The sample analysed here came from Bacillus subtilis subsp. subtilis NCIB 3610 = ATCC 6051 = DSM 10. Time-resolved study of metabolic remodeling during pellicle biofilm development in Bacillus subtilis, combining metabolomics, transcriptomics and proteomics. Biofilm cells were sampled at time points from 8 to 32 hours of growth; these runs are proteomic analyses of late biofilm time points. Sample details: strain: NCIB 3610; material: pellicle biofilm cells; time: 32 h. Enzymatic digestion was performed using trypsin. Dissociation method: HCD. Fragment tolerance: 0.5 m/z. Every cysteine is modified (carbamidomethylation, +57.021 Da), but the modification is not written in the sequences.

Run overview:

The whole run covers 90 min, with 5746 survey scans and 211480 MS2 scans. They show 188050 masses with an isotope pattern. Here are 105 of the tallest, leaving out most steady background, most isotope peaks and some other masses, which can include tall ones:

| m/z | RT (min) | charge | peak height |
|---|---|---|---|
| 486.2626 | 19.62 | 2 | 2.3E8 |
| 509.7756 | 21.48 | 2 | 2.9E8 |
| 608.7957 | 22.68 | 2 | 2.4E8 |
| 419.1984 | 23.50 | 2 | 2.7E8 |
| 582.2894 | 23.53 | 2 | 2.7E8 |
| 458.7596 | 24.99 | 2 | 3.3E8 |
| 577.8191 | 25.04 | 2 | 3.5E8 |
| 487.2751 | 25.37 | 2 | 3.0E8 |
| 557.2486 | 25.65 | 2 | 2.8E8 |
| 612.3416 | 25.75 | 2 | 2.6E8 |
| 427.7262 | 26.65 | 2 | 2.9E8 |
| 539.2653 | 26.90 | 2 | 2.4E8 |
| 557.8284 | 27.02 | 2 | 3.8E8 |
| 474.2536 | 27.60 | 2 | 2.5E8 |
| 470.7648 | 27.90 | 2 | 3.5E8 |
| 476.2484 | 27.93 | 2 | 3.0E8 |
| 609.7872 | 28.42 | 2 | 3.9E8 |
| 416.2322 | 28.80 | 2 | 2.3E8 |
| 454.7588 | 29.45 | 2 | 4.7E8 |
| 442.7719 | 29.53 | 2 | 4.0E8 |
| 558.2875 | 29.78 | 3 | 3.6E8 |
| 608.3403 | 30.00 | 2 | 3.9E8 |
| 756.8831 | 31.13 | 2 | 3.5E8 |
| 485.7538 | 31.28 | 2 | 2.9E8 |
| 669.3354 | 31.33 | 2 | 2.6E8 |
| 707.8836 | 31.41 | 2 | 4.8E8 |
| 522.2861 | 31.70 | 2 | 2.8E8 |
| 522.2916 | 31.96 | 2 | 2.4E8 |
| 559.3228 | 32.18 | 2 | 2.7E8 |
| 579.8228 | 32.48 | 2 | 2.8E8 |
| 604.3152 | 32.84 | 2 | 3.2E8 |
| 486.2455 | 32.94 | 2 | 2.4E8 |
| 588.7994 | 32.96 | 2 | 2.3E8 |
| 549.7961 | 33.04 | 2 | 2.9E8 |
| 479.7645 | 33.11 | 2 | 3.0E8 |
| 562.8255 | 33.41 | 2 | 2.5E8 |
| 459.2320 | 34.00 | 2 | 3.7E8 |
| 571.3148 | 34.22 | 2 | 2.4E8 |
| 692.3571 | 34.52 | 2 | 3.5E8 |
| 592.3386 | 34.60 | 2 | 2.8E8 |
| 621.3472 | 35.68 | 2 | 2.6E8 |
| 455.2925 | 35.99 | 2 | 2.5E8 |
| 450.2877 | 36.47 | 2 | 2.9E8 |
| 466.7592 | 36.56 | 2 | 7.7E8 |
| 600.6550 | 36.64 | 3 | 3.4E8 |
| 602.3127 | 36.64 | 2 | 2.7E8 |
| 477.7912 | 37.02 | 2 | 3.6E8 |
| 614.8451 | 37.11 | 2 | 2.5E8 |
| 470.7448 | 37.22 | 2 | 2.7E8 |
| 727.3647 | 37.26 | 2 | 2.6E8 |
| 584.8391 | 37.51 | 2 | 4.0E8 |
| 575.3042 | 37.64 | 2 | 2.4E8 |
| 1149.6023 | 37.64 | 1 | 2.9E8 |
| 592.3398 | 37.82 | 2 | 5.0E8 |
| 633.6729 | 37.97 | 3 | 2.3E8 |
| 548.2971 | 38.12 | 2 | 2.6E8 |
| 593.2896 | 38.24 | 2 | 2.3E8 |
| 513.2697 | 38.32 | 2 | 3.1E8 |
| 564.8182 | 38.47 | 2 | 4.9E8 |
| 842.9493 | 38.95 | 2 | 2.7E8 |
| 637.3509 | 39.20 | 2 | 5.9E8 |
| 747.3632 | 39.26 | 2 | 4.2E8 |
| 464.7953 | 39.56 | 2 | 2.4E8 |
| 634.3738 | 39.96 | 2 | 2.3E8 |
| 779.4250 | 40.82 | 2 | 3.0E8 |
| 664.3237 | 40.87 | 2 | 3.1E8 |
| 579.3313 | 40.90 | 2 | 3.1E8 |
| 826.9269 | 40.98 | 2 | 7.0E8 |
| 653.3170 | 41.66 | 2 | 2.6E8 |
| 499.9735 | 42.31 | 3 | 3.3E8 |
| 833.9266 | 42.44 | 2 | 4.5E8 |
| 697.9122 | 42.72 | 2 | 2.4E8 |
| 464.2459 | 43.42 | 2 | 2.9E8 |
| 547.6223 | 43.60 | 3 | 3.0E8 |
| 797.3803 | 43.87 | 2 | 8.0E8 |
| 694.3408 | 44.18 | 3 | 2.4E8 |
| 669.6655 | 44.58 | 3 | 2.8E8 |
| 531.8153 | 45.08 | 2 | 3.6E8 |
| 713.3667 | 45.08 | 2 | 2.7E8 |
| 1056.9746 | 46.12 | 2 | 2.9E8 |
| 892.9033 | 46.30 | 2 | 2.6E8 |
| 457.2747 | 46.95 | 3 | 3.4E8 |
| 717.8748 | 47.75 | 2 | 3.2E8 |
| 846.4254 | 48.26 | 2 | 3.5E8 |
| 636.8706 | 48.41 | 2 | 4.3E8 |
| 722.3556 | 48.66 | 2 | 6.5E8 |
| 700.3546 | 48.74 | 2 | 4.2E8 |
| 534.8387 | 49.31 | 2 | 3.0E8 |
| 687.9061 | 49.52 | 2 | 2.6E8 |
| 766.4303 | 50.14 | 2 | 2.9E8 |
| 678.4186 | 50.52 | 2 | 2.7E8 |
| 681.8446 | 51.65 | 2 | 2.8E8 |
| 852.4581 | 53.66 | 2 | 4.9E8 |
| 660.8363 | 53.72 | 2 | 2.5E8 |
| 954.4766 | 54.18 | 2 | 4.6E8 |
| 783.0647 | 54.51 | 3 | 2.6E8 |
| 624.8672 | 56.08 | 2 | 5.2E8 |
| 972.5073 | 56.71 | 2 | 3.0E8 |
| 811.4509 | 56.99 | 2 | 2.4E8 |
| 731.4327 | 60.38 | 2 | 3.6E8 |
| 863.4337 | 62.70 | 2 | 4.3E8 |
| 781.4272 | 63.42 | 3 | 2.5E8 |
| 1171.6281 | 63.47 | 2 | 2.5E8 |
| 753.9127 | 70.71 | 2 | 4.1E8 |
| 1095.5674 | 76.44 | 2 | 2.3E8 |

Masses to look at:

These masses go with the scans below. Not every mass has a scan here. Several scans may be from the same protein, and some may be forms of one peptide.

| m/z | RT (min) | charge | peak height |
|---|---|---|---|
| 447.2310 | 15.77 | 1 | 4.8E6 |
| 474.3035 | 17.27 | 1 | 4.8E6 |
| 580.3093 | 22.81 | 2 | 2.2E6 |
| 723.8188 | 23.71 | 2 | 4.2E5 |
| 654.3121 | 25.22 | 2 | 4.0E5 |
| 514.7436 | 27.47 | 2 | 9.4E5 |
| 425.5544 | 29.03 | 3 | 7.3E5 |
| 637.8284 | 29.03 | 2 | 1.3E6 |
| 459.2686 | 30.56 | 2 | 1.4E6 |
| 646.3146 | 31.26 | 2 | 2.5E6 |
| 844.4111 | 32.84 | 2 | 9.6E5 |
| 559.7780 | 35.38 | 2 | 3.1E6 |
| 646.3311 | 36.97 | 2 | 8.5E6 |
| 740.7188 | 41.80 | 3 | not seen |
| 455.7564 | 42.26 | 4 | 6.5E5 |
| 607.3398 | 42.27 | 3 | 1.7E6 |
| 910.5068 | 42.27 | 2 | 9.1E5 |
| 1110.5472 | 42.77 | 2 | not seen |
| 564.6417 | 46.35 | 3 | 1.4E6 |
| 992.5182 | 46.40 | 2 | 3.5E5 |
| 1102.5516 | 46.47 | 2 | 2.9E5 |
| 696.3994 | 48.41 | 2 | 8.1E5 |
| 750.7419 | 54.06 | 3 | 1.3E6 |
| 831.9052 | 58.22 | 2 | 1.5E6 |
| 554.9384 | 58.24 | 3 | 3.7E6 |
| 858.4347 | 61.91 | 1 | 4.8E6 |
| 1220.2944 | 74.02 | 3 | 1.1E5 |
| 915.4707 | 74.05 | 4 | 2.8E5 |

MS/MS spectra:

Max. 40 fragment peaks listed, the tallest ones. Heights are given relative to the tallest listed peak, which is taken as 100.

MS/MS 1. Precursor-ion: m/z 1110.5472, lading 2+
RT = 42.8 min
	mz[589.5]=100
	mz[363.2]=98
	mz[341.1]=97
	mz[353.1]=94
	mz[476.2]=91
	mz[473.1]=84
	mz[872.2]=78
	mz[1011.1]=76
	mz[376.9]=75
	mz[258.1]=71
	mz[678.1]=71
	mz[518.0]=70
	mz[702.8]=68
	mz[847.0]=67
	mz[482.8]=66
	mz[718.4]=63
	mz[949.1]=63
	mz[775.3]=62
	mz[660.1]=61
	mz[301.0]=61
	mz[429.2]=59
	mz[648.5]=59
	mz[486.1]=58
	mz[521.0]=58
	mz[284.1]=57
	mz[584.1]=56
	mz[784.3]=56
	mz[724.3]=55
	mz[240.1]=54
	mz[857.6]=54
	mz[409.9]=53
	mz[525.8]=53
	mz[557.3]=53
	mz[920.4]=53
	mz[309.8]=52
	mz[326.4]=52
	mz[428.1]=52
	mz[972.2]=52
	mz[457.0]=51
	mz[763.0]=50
Peak assignments: 363.2 [y3], 476.2 [y4], 589.5 [y5], 724.3 [b6]
Best candidate: YSQM[Oxidation]TPHELNTEIALLSEK
Chance of being right: 90%
Lower-ranked matches: n/a
Source protein: Uncharacterized protein YfhH (yfhH, O31576)

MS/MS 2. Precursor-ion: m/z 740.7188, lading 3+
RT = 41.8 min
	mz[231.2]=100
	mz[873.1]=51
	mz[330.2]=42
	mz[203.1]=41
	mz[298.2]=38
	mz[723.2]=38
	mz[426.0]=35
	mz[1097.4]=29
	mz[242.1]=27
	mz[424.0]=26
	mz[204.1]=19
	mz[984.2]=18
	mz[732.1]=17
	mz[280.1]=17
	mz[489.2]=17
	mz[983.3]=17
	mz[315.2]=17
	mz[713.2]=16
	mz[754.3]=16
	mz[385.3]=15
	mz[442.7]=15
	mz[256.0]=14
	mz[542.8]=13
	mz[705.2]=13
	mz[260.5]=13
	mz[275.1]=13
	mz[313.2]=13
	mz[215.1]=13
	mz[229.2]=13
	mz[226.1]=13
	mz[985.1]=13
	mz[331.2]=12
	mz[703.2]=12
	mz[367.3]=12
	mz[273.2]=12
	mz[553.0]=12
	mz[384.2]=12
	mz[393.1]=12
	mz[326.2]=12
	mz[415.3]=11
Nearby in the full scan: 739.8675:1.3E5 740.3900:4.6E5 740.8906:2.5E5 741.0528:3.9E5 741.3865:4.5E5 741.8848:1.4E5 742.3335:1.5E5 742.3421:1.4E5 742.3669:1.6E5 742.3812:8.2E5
Peak assignments: 275.1 [y2], 489.2 [y4], 703.2 [y6], 231.2 [b2], 330.2 [b3], 203.1 [a2]
Best candidate: TEVFPVTIDDASNQDVTIKK
Chance of being right: 90%
Lower-ranked matches: n/a
Source protein: Uncharacterized ABC transporter substrate-binding lipoprotein YvrC (yvrC, O34805)

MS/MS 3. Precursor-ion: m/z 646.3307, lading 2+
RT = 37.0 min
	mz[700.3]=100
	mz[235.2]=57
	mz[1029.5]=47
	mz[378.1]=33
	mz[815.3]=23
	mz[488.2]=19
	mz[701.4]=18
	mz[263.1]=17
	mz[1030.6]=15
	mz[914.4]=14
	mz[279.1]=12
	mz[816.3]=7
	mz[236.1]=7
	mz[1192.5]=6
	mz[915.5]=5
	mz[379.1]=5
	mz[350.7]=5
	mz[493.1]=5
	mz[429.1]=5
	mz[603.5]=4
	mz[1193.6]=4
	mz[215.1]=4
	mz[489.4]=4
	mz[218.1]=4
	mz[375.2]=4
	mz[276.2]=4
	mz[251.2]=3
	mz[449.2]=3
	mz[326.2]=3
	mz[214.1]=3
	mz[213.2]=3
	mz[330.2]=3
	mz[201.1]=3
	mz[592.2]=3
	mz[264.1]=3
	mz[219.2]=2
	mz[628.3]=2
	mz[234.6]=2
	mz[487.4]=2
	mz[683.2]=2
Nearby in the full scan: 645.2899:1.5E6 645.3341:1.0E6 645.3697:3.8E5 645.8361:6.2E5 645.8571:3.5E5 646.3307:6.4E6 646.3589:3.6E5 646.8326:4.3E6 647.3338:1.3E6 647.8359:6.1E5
Peak assignments: 276.2 [y2], 375.2 [y3], 488.2 [y4], 700.3 [y6], 350.7 [y6^2], 815.3 [y7], 914.4 [y8], 1029.5 [y9], 1192.5 [y10], 263.1 [b2], 378.1 [b3], 592.2 [b5], 683.2 [y6-NH3], 235.2 [a2], 449.2 [a4], 379.1 [b3 isotope], 489.4 [y4 isotope], 701.4 [y6 isotope], 816.3 [y7 isotope], 915.5 [y8 isotope], 1030.6 [y9 isotope], 1193.6 [y10 isotope]
Best candidate: VYDVDPDLVTR
Chance of being right: 99%
Lower-ranked matches: n/a
Source protein: Uncharacterized ABC transporter substrate-binding lipoprotein YvrC (yvrC, O34805)

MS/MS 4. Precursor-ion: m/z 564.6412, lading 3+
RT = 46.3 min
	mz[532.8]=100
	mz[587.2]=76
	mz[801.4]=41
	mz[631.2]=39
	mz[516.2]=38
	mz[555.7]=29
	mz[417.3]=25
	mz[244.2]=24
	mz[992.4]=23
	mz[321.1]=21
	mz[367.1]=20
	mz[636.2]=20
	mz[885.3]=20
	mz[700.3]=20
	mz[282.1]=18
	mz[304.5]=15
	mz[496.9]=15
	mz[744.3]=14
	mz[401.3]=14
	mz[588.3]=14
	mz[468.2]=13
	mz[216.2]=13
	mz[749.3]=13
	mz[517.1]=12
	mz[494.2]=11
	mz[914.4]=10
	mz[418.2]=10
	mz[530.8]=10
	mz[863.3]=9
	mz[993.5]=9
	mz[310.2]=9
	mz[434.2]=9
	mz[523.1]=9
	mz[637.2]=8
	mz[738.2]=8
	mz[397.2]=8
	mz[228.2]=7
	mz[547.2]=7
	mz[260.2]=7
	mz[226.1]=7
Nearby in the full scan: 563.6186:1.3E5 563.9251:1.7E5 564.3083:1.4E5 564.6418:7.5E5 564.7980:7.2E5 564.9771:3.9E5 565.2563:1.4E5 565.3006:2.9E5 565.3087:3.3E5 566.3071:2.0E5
Peak assignments: 417.3 [y3], 516.2 [y4], 587.2 [y5], 700.3 [y6], 523.1 [b5], 636.2 [b6], 749.3 [b7], 863.3 [b8], 992.4 [b9], 496.9 [b9^2], 517.1 [y4 isotope], 588.3 [y5 isotope], 637.2 [b6 isotope], 993.5 [b9 isotope]
Best candidate: AEQHGIINELAVLER
Chance of being right: 99%
Lower-ranked matches: n/a
Source protein: Uncharacterized protein YfhH (yfhH, O31576)

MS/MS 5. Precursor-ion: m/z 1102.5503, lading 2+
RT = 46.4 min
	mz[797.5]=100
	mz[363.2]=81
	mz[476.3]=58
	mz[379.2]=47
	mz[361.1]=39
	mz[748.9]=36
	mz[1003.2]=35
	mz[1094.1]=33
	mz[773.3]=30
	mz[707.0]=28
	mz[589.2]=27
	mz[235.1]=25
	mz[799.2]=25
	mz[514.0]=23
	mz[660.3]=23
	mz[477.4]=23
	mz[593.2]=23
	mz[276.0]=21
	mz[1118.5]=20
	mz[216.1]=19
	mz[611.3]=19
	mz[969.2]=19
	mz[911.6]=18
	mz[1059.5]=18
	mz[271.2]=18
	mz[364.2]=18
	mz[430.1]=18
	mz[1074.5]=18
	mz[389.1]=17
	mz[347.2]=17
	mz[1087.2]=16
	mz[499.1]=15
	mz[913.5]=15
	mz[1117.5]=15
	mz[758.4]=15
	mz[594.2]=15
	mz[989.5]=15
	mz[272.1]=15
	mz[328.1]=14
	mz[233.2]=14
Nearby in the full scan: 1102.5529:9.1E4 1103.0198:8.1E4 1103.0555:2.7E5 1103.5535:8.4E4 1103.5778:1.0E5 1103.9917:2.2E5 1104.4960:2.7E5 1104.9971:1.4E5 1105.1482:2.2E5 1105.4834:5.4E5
Against scan 1, this peptide measures about 15.99 Da lighter. The peaks in common include that scan's y3, y4 and y5.
Peak assignments: 276.0 [y2], 363.2 [y3], 476.3 [y4], 589.2 [y5], 660.3 [y6], 773.3 [y7], 1003.2 [y9], 1117.5 [y10], 748.9 [y13^2], 797.5 [y14^2], 913.5 [y16^2], 379.2 [b3], 611.3 [b5], 1087.2 [b9], 233.2 [b2-H2O], 361.1 [b3-H2O], 593.2 [b5-H2O], 364.2 [y3 isotope], 477.4 [y4 isotope]
Best candidate: YSQMTPHELNTEIALLSEK
Chance of being right: 99%
Lower-ranked matches: n/a
Source protein: Uncharacterized protein YfhH (yfhH, O31576)

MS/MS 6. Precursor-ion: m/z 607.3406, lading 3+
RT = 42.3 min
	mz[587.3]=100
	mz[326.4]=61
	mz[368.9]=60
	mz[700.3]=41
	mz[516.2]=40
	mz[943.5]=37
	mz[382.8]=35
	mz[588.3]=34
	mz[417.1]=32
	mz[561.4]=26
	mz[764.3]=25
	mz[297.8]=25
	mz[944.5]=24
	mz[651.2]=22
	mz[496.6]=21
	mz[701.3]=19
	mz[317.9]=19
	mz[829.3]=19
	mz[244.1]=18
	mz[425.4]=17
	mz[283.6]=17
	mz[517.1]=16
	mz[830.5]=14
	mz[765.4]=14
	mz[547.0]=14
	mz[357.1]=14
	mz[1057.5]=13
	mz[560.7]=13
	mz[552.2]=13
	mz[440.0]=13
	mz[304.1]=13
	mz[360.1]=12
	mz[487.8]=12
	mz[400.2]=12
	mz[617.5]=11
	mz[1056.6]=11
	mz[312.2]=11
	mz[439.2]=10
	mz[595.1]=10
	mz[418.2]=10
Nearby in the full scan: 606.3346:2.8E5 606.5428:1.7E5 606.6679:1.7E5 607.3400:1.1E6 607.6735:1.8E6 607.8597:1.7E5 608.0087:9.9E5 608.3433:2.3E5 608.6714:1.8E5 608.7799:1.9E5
Compared with scan 4, this peptide measures about 128.10 Da heavier. The peaks in common include scan 4's y3, y4, y5 and y6. Moved by the same mass, divided by the ion's charge: scan 4's b5 to 651.2 (b6 here), b6 to 764.3 (b7 here), b9^2 to 560.7 (b10^2 here).
Peak assignments: 304.1 [y2], 417.1 [y3], 516.2 [y4], 587.3 [y5], 700.3 [y6], 829.3 [y7], 943.5 [y8], 1056.6 [y9], 297.8 [b5^2], 651.2 [b6], 326.4 [b6^2], 764.3 [b7], 382.8 [b7^2], 496.6 [b9^2], 560.7 [b10^2], 617.5 [b11^2], 440.0 [b4-NH3], 439.2 [b8^2 or b4-H2O], 552.2 [b10-NH3^2 or b10-H2O^2], 418.2 [y3 isotope], 517.1 [y4 isotope], 588.3 [y5 isotope], 701.3 [y6 isotope], 765.4 [b7 isotope], 944.5 [y8 isotope]
Best candidate: KAEQHGIINELAVLER
Chance of being right: 99%
Lower-ranked matches: n/a
Source protein: Uncharacterized protein YfhH (yfhH, O31576)

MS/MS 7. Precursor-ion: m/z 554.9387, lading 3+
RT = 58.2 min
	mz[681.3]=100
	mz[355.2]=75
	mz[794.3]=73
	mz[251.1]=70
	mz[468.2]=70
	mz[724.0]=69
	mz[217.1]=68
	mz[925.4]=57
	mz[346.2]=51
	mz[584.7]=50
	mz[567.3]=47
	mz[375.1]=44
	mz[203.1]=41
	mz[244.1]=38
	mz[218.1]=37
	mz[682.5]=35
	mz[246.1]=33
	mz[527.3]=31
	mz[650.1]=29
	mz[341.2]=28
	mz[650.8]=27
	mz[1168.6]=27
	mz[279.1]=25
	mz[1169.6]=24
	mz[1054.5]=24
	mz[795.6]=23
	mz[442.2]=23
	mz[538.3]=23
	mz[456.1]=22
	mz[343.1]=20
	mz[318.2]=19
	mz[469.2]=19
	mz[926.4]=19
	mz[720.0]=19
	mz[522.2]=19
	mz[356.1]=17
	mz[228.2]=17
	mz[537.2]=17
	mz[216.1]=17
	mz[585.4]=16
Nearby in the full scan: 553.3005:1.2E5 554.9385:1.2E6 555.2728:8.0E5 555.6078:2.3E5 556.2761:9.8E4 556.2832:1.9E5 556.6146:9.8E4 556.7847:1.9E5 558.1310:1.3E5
Peak assignments: 218.1 [y2], 355.2 [y3], 468.2 [y4], 567.3 [y5], 681.3 [y6], 341.2 [y6^2], 794.3 [y7], 925.4 [y8], 1054.5 [y9], 1168.6 [y10], 584.7 [y10^2], 650.1 [y11^2], 724.0 [y12^2], 217.1 [b2], 356.1 [y3 isotope], 469.2 [y4 isotope], 682.5 [y6 isotope], 926.4 [y8 isotope], 1169.6 [y10 isotope]
Best candidate: DTFMNEMLNVIHAK
Chance of being right: 99%
Lower-ranked matches: n/a
Source protein: Uncharacterized ABC transporter substrate-binding lipoprotein YvrC (yvrC, O34805)

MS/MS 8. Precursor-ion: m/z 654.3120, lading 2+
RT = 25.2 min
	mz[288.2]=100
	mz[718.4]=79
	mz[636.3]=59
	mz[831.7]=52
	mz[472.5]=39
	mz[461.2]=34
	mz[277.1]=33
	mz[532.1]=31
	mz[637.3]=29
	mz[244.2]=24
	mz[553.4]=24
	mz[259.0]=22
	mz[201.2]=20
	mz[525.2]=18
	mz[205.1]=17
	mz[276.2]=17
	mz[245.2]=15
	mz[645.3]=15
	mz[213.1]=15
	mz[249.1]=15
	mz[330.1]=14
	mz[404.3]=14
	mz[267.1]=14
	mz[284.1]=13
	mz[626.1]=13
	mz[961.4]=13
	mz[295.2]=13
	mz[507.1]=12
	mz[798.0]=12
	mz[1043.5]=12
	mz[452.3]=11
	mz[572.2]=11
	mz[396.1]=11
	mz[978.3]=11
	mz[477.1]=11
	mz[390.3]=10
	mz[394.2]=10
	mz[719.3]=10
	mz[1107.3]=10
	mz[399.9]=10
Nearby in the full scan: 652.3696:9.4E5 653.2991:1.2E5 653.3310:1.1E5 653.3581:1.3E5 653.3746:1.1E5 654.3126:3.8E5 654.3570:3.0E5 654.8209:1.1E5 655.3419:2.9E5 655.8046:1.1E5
Peak assignments: 276.2 [y2], 404.3 [y4], 461.2 [y5], 532.1 [y6], 718.4 [y8], 831.7 [y9], 978.3 [y10], 201.2 [b2], 330.1 [b3], 477.1 [b4], 961.4 [b10], 572.2 [b5-H2O], 645.3 [parent-H2O^2], 719.3 [y8 isotope]
Best candidate: SIEM[Oxidation]IGEAGGAEK
Chance of being right: 99%
Lower-ranked matches: n/a
Source protein: Uncharacterized ABC transporter substrate-binding lipoprotein YvrC (yvrC, O34805)

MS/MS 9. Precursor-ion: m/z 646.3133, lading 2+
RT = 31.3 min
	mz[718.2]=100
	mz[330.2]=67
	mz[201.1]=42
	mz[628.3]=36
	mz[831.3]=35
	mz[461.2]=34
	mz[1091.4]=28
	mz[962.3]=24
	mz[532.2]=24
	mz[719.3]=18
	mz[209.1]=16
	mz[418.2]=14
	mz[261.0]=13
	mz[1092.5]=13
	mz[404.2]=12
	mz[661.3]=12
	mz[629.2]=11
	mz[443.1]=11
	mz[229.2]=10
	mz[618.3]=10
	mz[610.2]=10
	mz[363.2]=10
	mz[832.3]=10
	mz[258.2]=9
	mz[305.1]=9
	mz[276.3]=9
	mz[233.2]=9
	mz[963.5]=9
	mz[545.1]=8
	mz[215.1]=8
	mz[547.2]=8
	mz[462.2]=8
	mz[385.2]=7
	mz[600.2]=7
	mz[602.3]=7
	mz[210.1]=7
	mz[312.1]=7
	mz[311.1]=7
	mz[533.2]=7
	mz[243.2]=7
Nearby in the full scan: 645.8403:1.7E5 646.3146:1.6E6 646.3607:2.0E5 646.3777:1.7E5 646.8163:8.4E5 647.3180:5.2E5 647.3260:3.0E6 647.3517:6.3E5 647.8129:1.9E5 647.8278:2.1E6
Against scan 8, this peptide measures about 16.00 Da lighter. Recurring here: scan 8's b2, b3, y4, y6, y8 and y9. Moved by the same mass: scan 8's y10 to 962.3.
Peak assignments: 404.2 [y4], 532.2 [y6], 661.3 [y7], 718.2 [y8], 831.3 [y9], 962.3 [y10], 1091.4 [y11], 201.1 [b2], 330.2 [b3], 312.1 [b3-H2O], 443.1 [b4-H2O], 461.2 [y5 or b4], 533.2 [y6 isotope], 719.3 [y8 isotope], 832.3 [y9 isotope], 963.5 [y10 isotope], 1092.5 [y11 isotope]
Best candidate: SIEMIGEAGGAEK
Chance of being right: 99%
Lower-ranked matches: n/a
Source protein: Uncharacterized ABC transporter substrate-binding lipoprotein YvrC (yvrC, O34805)

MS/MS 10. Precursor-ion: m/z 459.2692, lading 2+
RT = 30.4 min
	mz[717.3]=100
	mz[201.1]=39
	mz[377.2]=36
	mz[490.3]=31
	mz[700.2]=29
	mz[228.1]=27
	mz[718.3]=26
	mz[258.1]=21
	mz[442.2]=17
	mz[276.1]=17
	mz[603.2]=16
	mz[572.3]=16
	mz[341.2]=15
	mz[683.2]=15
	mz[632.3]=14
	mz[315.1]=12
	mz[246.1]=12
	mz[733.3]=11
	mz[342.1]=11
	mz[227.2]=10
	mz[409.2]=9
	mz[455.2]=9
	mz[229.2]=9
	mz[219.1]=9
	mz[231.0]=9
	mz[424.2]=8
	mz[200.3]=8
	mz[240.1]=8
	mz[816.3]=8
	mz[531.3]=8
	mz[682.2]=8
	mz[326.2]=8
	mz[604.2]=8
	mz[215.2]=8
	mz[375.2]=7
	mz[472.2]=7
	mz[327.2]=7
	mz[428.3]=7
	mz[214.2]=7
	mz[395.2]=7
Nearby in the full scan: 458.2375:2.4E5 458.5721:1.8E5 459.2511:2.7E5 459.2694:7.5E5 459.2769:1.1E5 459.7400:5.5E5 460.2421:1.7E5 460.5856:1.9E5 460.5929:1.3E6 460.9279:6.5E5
Peak assignments: 276.1 [y2], 377.2 [y3], 490.3 [y4], 603.2 [y5], 717.3 [y6], 816.3 [y7], 201.1 [b2], 315.1 [b3], 428.3 [b4], 258.1 [y2-H2O], 472.2 [y4-H2O], 604.2 [y5 isotope], 718.3 [y6 isotope]
Best candidate: TVNILTEK
Chance of being right: 99%
Lower-ranked matches: n/a
Source protein: HTH-type transcriptional regulator GanR (ganR, O07008)

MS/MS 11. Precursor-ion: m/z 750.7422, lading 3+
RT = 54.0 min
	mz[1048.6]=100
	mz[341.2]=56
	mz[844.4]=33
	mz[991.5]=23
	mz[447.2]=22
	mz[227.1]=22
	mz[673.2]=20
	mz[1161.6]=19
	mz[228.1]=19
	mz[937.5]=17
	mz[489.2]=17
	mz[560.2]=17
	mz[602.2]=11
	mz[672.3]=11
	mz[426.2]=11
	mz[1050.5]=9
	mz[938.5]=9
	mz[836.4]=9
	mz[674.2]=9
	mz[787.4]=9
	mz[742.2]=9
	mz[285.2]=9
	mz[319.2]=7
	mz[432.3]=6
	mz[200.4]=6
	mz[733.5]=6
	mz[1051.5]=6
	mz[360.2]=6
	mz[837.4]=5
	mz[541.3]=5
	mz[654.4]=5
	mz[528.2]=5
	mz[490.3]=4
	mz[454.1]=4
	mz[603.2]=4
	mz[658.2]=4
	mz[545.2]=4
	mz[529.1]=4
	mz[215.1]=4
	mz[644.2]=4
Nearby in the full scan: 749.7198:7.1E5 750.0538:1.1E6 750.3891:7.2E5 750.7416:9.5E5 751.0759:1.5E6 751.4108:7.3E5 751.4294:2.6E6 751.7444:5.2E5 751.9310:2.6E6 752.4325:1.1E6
Peak assignments: 319.2 [y3], 432.3 [y4], 489.2 [y5], 602.2 [y6], 673.2 [y7], 836.4 [y8], 937.5 [y9], 1050.5 [y10], 341.2 [b3], 541.3 [b5], 672.3 [b6], 1161.6 [y11-H2O], 654.4 [b6-H2O], 490.3 [y5 isotope], 603.2 [y6 isotope], 674.2 [y7 isotope], 837.4 [y8 isotope], 938.5 [y9 isotope], 1051.5 [y10 isotope]
Best candidate: KIVSLMPSNTEITYALGLGDK
Chance of being right: 99%
Lower-ranked matches: n/a
Source protein: Uncharacterized ABC transporter substrate-binding lipoprotein YvrC (yvrC, O34805)

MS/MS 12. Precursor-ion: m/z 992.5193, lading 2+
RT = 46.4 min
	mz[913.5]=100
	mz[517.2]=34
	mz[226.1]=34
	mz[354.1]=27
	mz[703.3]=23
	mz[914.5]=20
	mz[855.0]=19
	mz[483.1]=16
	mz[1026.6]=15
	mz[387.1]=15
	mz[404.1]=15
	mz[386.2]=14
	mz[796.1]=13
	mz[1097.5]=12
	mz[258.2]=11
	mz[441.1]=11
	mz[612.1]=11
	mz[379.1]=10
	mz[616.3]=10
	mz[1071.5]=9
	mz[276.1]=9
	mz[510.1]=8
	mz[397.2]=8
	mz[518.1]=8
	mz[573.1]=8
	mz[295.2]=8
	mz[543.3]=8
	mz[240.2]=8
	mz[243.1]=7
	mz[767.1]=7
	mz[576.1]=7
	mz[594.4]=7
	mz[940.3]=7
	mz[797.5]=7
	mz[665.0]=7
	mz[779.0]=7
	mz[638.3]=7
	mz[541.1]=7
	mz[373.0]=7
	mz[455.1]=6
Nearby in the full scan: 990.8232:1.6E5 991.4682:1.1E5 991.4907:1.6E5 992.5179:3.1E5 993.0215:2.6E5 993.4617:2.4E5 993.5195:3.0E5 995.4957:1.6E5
Peak assignments: 404.1 [y3], 517.2 [y4], 616.3 [y5], 703.3 [y6], 913.5 [y8], 1026.6 [y9], 1097.5 [y10], 855.0 [y15^2], 373.0 [b4], 1071.5 [b10], 386.2 [y3-H2O], 387.1 [y3-NH3], 797.5 [y14-H2O^2], 483.1 [b5-H2O], 612.1 [b6-NH3], 940.3 [b9-H2O], 258.2 [b3-H2O or y2-H2O], 276.1 [b3 or y2], 518.1 [y4 isotope], 914.5 [y8 isotope]
Best candidate: TSSPQQEEALPISVLQEK
Chance of being right: 99%
Lower-ranked matches: n/a
Source protein: Uncharacterized protein YfhH (yfhH, O31576)

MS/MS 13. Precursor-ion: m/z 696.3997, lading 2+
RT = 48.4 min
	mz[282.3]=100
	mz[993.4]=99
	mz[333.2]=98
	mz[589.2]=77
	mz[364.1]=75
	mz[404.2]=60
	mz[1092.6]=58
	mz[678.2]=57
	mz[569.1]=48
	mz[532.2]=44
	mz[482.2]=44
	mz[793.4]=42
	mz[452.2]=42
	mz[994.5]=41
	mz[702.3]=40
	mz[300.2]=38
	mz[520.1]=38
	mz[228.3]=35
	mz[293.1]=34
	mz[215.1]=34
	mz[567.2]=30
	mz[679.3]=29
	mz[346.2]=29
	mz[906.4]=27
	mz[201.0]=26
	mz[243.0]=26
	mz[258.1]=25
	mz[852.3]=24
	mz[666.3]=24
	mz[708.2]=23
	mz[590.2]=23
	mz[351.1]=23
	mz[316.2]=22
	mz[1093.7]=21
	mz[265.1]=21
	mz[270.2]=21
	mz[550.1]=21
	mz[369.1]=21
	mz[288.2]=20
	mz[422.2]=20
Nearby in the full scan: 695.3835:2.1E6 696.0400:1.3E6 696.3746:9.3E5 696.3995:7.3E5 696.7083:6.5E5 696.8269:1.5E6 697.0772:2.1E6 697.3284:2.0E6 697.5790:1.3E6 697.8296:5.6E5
Peak assignments: 452.2 [y4], 679.3 [y6], 793.4 [y7], 906.4 [y8], 993.4 [y9], 1092.6 [y10], 300.2 [b3], 201.0 [y2-NH3], 994.5 [y9 isotope], 1093.7 [y10 isotope]
Best candidate: VSIVSINNISFAK
Chance of being right: 99%
Lower-ranked matches: n/a
Source protein: HTH-type transcriptional regulator GanR (ganR, O07008)

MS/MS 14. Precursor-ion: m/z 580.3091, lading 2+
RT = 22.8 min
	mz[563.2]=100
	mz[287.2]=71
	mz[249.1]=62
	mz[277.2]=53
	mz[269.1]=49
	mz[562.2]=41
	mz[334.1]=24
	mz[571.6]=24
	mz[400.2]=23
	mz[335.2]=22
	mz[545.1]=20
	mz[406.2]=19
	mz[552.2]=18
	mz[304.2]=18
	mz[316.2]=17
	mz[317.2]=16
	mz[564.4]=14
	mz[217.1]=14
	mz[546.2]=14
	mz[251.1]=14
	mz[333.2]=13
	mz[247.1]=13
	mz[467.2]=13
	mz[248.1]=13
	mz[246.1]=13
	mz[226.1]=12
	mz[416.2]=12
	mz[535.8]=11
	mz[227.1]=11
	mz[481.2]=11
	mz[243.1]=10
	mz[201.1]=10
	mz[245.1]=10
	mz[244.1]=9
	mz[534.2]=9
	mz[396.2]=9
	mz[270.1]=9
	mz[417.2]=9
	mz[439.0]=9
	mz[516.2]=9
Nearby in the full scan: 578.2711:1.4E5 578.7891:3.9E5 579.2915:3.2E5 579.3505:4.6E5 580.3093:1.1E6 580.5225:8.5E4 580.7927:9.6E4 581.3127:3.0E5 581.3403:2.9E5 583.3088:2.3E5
Peak assignments: none
Best candidate: unidentified

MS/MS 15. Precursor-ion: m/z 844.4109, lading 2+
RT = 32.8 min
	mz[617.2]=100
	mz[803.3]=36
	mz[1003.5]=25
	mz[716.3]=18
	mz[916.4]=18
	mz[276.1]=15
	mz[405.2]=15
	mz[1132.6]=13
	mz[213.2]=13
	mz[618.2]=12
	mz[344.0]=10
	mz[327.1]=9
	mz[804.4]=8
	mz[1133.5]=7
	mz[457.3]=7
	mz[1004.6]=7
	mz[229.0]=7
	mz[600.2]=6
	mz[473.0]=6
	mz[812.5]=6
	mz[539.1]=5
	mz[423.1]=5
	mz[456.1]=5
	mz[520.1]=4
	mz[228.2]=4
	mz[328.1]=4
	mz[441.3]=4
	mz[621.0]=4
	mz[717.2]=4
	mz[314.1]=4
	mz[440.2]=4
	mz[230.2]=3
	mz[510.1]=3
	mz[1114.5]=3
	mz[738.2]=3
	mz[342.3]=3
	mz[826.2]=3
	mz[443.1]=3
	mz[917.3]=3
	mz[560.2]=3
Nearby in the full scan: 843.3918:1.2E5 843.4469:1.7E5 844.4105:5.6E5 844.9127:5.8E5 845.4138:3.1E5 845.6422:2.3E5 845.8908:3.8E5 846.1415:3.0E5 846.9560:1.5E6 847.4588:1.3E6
Peak assignments: 276.1 [y2], 405.2 [y3], 520.1 [y4], 617.2 [y5], 716.3 [y6], 803.3 [y7], 916.4 [y8], 1003.5 [y9], 1132.6 [y10], 738.2 [y13^2], 213.2 [b2], 327.1 [b3], 441.3 [b4], 600.2 [y5-NH3], 1114.5 [y10-H2O], 423.1 [b4-H2O], 539.1 [b5-NH3], 618.2 [y5 isotope], 717.2 [y6 isotope], 804.4 [y7 isotope], 917.3 [y8 isotope], 1004.6 [y9 isotope], 1133.5 [y10 isotope]
Best candidate: VLNNDESLSVPDETR
Chance of being right: 99%
Lower-ranked matches: n/a
Source protein: HTH-type transcriptional regulator GanR (ganR, O07008)

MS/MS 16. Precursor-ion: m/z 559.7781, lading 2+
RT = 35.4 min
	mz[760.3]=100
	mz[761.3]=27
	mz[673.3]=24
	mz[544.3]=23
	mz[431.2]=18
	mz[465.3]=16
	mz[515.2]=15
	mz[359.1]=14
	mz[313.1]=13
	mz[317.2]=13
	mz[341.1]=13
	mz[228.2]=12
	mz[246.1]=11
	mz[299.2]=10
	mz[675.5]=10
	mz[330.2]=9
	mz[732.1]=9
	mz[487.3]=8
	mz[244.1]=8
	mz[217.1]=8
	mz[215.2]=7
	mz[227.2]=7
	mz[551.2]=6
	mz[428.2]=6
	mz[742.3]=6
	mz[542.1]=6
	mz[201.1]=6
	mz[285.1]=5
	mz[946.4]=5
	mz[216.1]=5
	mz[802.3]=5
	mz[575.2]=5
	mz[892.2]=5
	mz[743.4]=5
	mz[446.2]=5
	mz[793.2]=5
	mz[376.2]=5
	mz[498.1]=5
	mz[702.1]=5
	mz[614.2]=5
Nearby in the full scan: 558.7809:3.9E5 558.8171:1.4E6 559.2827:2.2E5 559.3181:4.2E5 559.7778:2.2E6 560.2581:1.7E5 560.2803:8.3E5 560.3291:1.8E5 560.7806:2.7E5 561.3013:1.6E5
Peak assignments: 246.1 [y2], 317.2 [y3], 431.2 [y4], 544.3 [y5], 673.3 [y6], 760.3 [y7], 946.4 [y8], 359.1 [b3], 446.2 [b4], 575.2 [b5], 802.3 [b7], 228.2 [y2-H2O], 299.2 [y3-H2O], 742.3 [y7-H2O], 341.1 [b3-H2O], 428.2 [b4-H2O], 761.3 [y7 isotope]
Best candidate: DGWSEINAVK
Chance of being right: 99%
Lower-ranked matches: n/a
Source protein: Uncharacterized ABC transporter substrate-binding lipoprotein YvrC (yvrC, O34805)

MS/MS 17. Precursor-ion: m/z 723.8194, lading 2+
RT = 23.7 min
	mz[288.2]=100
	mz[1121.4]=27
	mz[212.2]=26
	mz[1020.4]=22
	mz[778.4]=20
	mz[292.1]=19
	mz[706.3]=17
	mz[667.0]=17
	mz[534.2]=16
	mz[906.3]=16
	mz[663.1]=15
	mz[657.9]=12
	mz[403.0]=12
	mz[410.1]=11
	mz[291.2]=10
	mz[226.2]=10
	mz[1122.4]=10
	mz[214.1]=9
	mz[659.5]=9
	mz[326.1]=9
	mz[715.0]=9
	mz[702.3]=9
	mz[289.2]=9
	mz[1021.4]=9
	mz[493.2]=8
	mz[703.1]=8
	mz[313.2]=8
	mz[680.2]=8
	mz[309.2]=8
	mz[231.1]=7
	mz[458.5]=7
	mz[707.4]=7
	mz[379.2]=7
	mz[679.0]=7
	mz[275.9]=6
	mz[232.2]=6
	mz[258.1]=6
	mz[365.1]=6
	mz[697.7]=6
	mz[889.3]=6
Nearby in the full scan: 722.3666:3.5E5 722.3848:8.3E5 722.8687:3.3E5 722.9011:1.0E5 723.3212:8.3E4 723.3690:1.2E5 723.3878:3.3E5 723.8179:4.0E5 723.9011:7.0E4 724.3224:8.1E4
Peak assignments: 288.2 [y2], 403.0 [y3], 534.2 [y4], 663.1 [y5], 778.4 [y6], 906.3 [y7], 1020.4 [y8], 1121.4 [y9], 667.0 [y11^2], 212.2 [b2], 326.1 [b3], 889.3 [y7-NH3], 657.9 [y11-H2O^2], 309.2 [b3-NH3], 410.1 [b4-NH3], 715.0 [parent-H2O^2], 1021.4 [y8 isotope], 1122.4 [y9 isotope]
Best candidate: NPNTNQDEMDIR
Chance of being right: 99%
Lower-ranked matches: n/a
Source protein: HTH-type transcriptional regulator GanR (ganR, O07008)

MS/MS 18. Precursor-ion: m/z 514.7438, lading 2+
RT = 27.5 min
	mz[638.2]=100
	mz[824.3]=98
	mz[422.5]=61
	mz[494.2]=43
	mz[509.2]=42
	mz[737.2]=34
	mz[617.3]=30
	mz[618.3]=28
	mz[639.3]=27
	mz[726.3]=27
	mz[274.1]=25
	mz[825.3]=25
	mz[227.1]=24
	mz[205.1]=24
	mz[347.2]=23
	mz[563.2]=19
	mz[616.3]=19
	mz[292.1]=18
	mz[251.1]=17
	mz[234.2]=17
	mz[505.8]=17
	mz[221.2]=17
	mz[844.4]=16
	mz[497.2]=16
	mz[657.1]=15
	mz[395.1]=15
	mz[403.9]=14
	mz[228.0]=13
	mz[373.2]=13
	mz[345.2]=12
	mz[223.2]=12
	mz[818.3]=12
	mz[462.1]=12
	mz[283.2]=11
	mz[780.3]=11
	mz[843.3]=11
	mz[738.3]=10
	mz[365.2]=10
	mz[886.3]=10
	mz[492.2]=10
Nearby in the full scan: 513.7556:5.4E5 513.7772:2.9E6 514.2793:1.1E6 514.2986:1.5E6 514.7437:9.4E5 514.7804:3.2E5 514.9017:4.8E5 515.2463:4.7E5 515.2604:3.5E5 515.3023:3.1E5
Peak assignments: 395.1 [y3], 509.2 [y4], 638.2 [y5], 737.2 [y6], 824.3 [y7], 205.1 [b2], 292.1 [b3], 274.1 [b3-H2O], 373.2 [b4-H2O], 616.3 [b6-H2O], 617.3 [b6-NH3], 492.2 [y4-NH3 or a5], 505.8 [parent-H2O^2], 639.3 [y5 isotope], 738.3 [y6 isotope], 825.3 [y7 isotope]
Best candidate: GFSVENGYR
Chance of being right: 99%
Lower-ranked matches: n/a
Source protein: HTH-type transcriptional regulator GanR (ganR, O07008)

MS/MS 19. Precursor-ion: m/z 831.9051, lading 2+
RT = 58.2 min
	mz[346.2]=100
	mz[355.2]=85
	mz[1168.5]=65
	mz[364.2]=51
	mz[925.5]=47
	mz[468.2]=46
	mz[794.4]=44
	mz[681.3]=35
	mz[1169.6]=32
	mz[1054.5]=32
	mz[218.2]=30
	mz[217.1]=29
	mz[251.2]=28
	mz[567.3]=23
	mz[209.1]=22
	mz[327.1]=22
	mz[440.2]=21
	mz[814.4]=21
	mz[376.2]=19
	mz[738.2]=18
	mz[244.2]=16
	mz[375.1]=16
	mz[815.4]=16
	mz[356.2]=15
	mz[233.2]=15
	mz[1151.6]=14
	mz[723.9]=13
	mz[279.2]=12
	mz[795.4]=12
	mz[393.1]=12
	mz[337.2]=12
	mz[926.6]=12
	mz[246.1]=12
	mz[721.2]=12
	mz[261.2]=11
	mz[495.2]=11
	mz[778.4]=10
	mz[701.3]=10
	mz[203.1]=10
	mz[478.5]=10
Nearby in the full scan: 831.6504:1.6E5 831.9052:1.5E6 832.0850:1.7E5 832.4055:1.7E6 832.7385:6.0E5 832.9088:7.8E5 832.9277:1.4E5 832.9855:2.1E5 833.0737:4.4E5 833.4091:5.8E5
Same neutral mass as scan 7, at another charge and at about the same time. Shared peaks include that scan's y4, y5, y6, y7, y8, y9, y10 and y12^2.
Peak assignments: 218.2 [y2], 355.2 [y3], 468.2 [y4], 567.3 [y5], 681.3 [y6], 794.4 [y7], 925.5 [y8], 1054.5 [y9], 1168.5 [y10], 723.9 [y12^2], 217.1 [b2], 364.2 [b3], 495.2 [b4], 738.2 [b6], 337.2 [y3-H2O], 1151.6 [y10-NH3], 346.2 [b3-H2O], 721.2 [b6-NH3], 356.2 [y3 isotope], 795.4 [y7 isotope], 926.6 [y8 isotope], 1169.6 [y10 isotope]
Best candidate: DTFMNEMLNVIHAK
Chance of being right: 99%
Lower-ranked matches: n/a
Source protein: Uncharacterized ABC transporter substrate-binding lipoprotein YvrC (yvrC, O34805)

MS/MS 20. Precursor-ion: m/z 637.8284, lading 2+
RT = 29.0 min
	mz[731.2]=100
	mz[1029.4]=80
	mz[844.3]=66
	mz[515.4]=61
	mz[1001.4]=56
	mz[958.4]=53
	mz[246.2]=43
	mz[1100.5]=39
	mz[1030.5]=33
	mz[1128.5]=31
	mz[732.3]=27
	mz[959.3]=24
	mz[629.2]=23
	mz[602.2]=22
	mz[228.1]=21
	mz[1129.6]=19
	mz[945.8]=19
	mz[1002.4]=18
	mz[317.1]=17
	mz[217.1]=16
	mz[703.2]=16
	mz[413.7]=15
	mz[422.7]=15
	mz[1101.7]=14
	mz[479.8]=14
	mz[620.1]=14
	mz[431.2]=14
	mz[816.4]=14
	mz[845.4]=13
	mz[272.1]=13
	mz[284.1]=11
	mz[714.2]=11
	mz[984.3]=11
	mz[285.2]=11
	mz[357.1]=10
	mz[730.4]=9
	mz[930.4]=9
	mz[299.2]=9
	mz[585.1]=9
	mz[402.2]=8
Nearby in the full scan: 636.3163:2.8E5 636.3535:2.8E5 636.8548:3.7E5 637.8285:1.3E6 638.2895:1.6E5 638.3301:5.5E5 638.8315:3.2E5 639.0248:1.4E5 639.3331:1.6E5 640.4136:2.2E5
Against scan 16, this peptide measures about 156.10 Da heavier. The peaks in common include that scan's y2, y3 and y4. Moved by the same mass: that scan's b4 to 602.2 (b5 here), b5 to 731.2 (b6 here), b7 to 958.4 (b8 here).
Peak assignments: 246.2 [y2], 317.1 [y3], 431.2 [y4], 272.1 [b2], 602.2 [b5], 731.2 [b6], 844.3 [b7], 422.7 [b7^2], 958.4 [b8], 479.8 [b8^2], 1029.4 [b9], 1128.5 [b10], 228.1 [y2-H2O], 299.2 [y3-H2O], 585.1 [b5-NH3], 714.2 [b6-NH3], 816.4 [a7], 515.4 [b9^2 or b4], 732.3 [b6 isotope], 845.4 [b7 isotope], 959.3 [b8 isotope], 1030.5 [b9 isotope], 1129.6 [b10 isotope]
Best candidate: RDGWSEINAVK
Chance of being right: 99%
Lower-ranked matches: n/a
Source protein: Uncharacterized ABC transporter substrate-binding lipoprotein YvrC (yvrC, O34805)

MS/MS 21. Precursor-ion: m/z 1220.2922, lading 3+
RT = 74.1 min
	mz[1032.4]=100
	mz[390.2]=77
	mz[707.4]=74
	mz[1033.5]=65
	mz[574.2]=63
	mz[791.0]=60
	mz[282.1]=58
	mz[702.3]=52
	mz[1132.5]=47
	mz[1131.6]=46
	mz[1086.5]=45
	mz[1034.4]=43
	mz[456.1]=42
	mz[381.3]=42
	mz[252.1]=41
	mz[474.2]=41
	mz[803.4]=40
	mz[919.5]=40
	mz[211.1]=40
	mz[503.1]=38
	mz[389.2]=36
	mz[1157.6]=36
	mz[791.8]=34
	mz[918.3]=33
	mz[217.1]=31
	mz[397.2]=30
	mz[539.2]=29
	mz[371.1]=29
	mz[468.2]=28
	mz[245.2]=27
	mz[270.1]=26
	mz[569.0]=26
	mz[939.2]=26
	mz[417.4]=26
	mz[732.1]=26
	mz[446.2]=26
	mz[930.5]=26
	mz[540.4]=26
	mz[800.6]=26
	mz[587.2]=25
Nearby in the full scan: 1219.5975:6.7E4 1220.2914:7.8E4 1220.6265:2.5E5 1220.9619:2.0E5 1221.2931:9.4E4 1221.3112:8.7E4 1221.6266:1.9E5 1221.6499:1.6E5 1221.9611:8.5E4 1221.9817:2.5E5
Peak assignments: 390.2 [y3], 503.1 [y4], 252.1 [y4^2], 574.2 [y5], 1032.4 [y9], 1131.6 [y10], 245.2 [b2], 474.2 [b5], 587.2 [b6], 803.4 [b8], 939.2 [b18^2], 456.1 [b5-H2O], 217.1 [a2], 446.2 [a5], 702.3 [y6 or b7], 1033.5 [y9 isotope]
Best candidate: LMSAAIDTLGDQLPTAFMIAADPIAVGCLQALNEK
Chance of being right: 90%
Lower-ranked matches: n/a
Source protein: HTH-type transcriptional regulator GanR (ganR, O07008)

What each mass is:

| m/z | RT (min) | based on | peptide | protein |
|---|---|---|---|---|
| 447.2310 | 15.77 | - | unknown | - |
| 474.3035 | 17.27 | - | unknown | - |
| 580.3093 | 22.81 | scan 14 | unknown | - |
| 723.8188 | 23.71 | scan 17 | NPNTNQDEMDIR | ganR |
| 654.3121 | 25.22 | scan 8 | SIEM[Oxidation]IGEAGGAEK | yvrC |
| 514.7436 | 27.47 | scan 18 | GFSVENGYR | ganR |
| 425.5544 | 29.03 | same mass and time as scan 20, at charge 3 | RDGWSEINAVK | yvrC |
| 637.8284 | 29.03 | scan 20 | RDGWSEINAVK | yvrC |
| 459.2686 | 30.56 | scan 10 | TVNILTEK | ganR |
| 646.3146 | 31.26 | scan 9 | SIEMIGEAGGAEK | yvrC |
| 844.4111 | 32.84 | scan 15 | VLNNDESLSVPDETR | ganR |
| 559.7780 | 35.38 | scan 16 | DGWSEINAVK | yvrC |
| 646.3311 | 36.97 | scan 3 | VYDVDPDLVTR | yvrC |
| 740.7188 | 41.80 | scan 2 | TEVFPVTIDDASNQDVTIKK | yvrC |
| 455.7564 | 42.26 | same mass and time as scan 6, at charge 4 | KAEQHGIINELAVLER | yfhH |
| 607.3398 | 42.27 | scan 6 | KAEQHGIINELAVLER | yfhH |
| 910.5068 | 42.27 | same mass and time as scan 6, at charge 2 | KAEQHGIINELAVLER | yfhH |
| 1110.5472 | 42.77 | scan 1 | YSQM[Oxidation]TPHELNTEIALLSEK | yfhH |
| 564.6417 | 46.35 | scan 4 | AEQHGIINELAVLER | yfhH |
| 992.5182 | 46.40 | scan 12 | TSSPQQEEALPISVLQEK | yfhH |
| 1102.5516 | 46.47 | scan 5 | YSQMTPHELNTEIALLSEK | yfhH |
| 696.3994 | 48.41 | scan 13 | VSIVSINNISFAK | ganR |
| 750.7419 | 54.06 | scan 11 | KIVSLMPSNTEITYALGLGDK | yvrC |
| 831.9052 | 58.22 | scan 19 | DTFMNEMLNVIHAK | yvrC |
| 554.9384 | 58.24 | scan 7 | DTFMNEMLNVIHAK | yvrC |
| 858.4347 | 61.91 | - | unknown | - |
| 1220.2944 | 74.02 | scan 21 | LMSAAIDTLGDQLPTAFMIAADPIAVGCLQALNEK | ganR |
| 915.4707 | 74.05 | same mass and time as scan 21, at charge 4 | LMSAAIDTLGDQLPTAFMIAADPIAVGCLQALNEK | ganR |

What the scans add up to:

- Scans 1, 4, 5, 6 and 12: 4 peptides of Uncharacterized protein YfhH (yfhH, O31576). These scans cover residues 5-23, 26-41 and 86-103 of its 104 residues.
- Scans 2, 3, 7, 8, 9, 11, 16, 19 and 20: 7 peptides of Uncharacterized ABC transporter substrate-binding lipoprotein YvrC (yvrC, O34805). These scans cover residues 36-55, 59-79, 156-168, 215-228, 267-277 and 281-291 of its 314 residues.
- Scans 10, 13, 15, 17, 18 and 21: 6 peptides of HTH-type transcriptional regulator GanR (ganR, O07008). These scans cover residues 21-35, 160-167, 181-192, 216-259 and 267-279 of its 330 residues.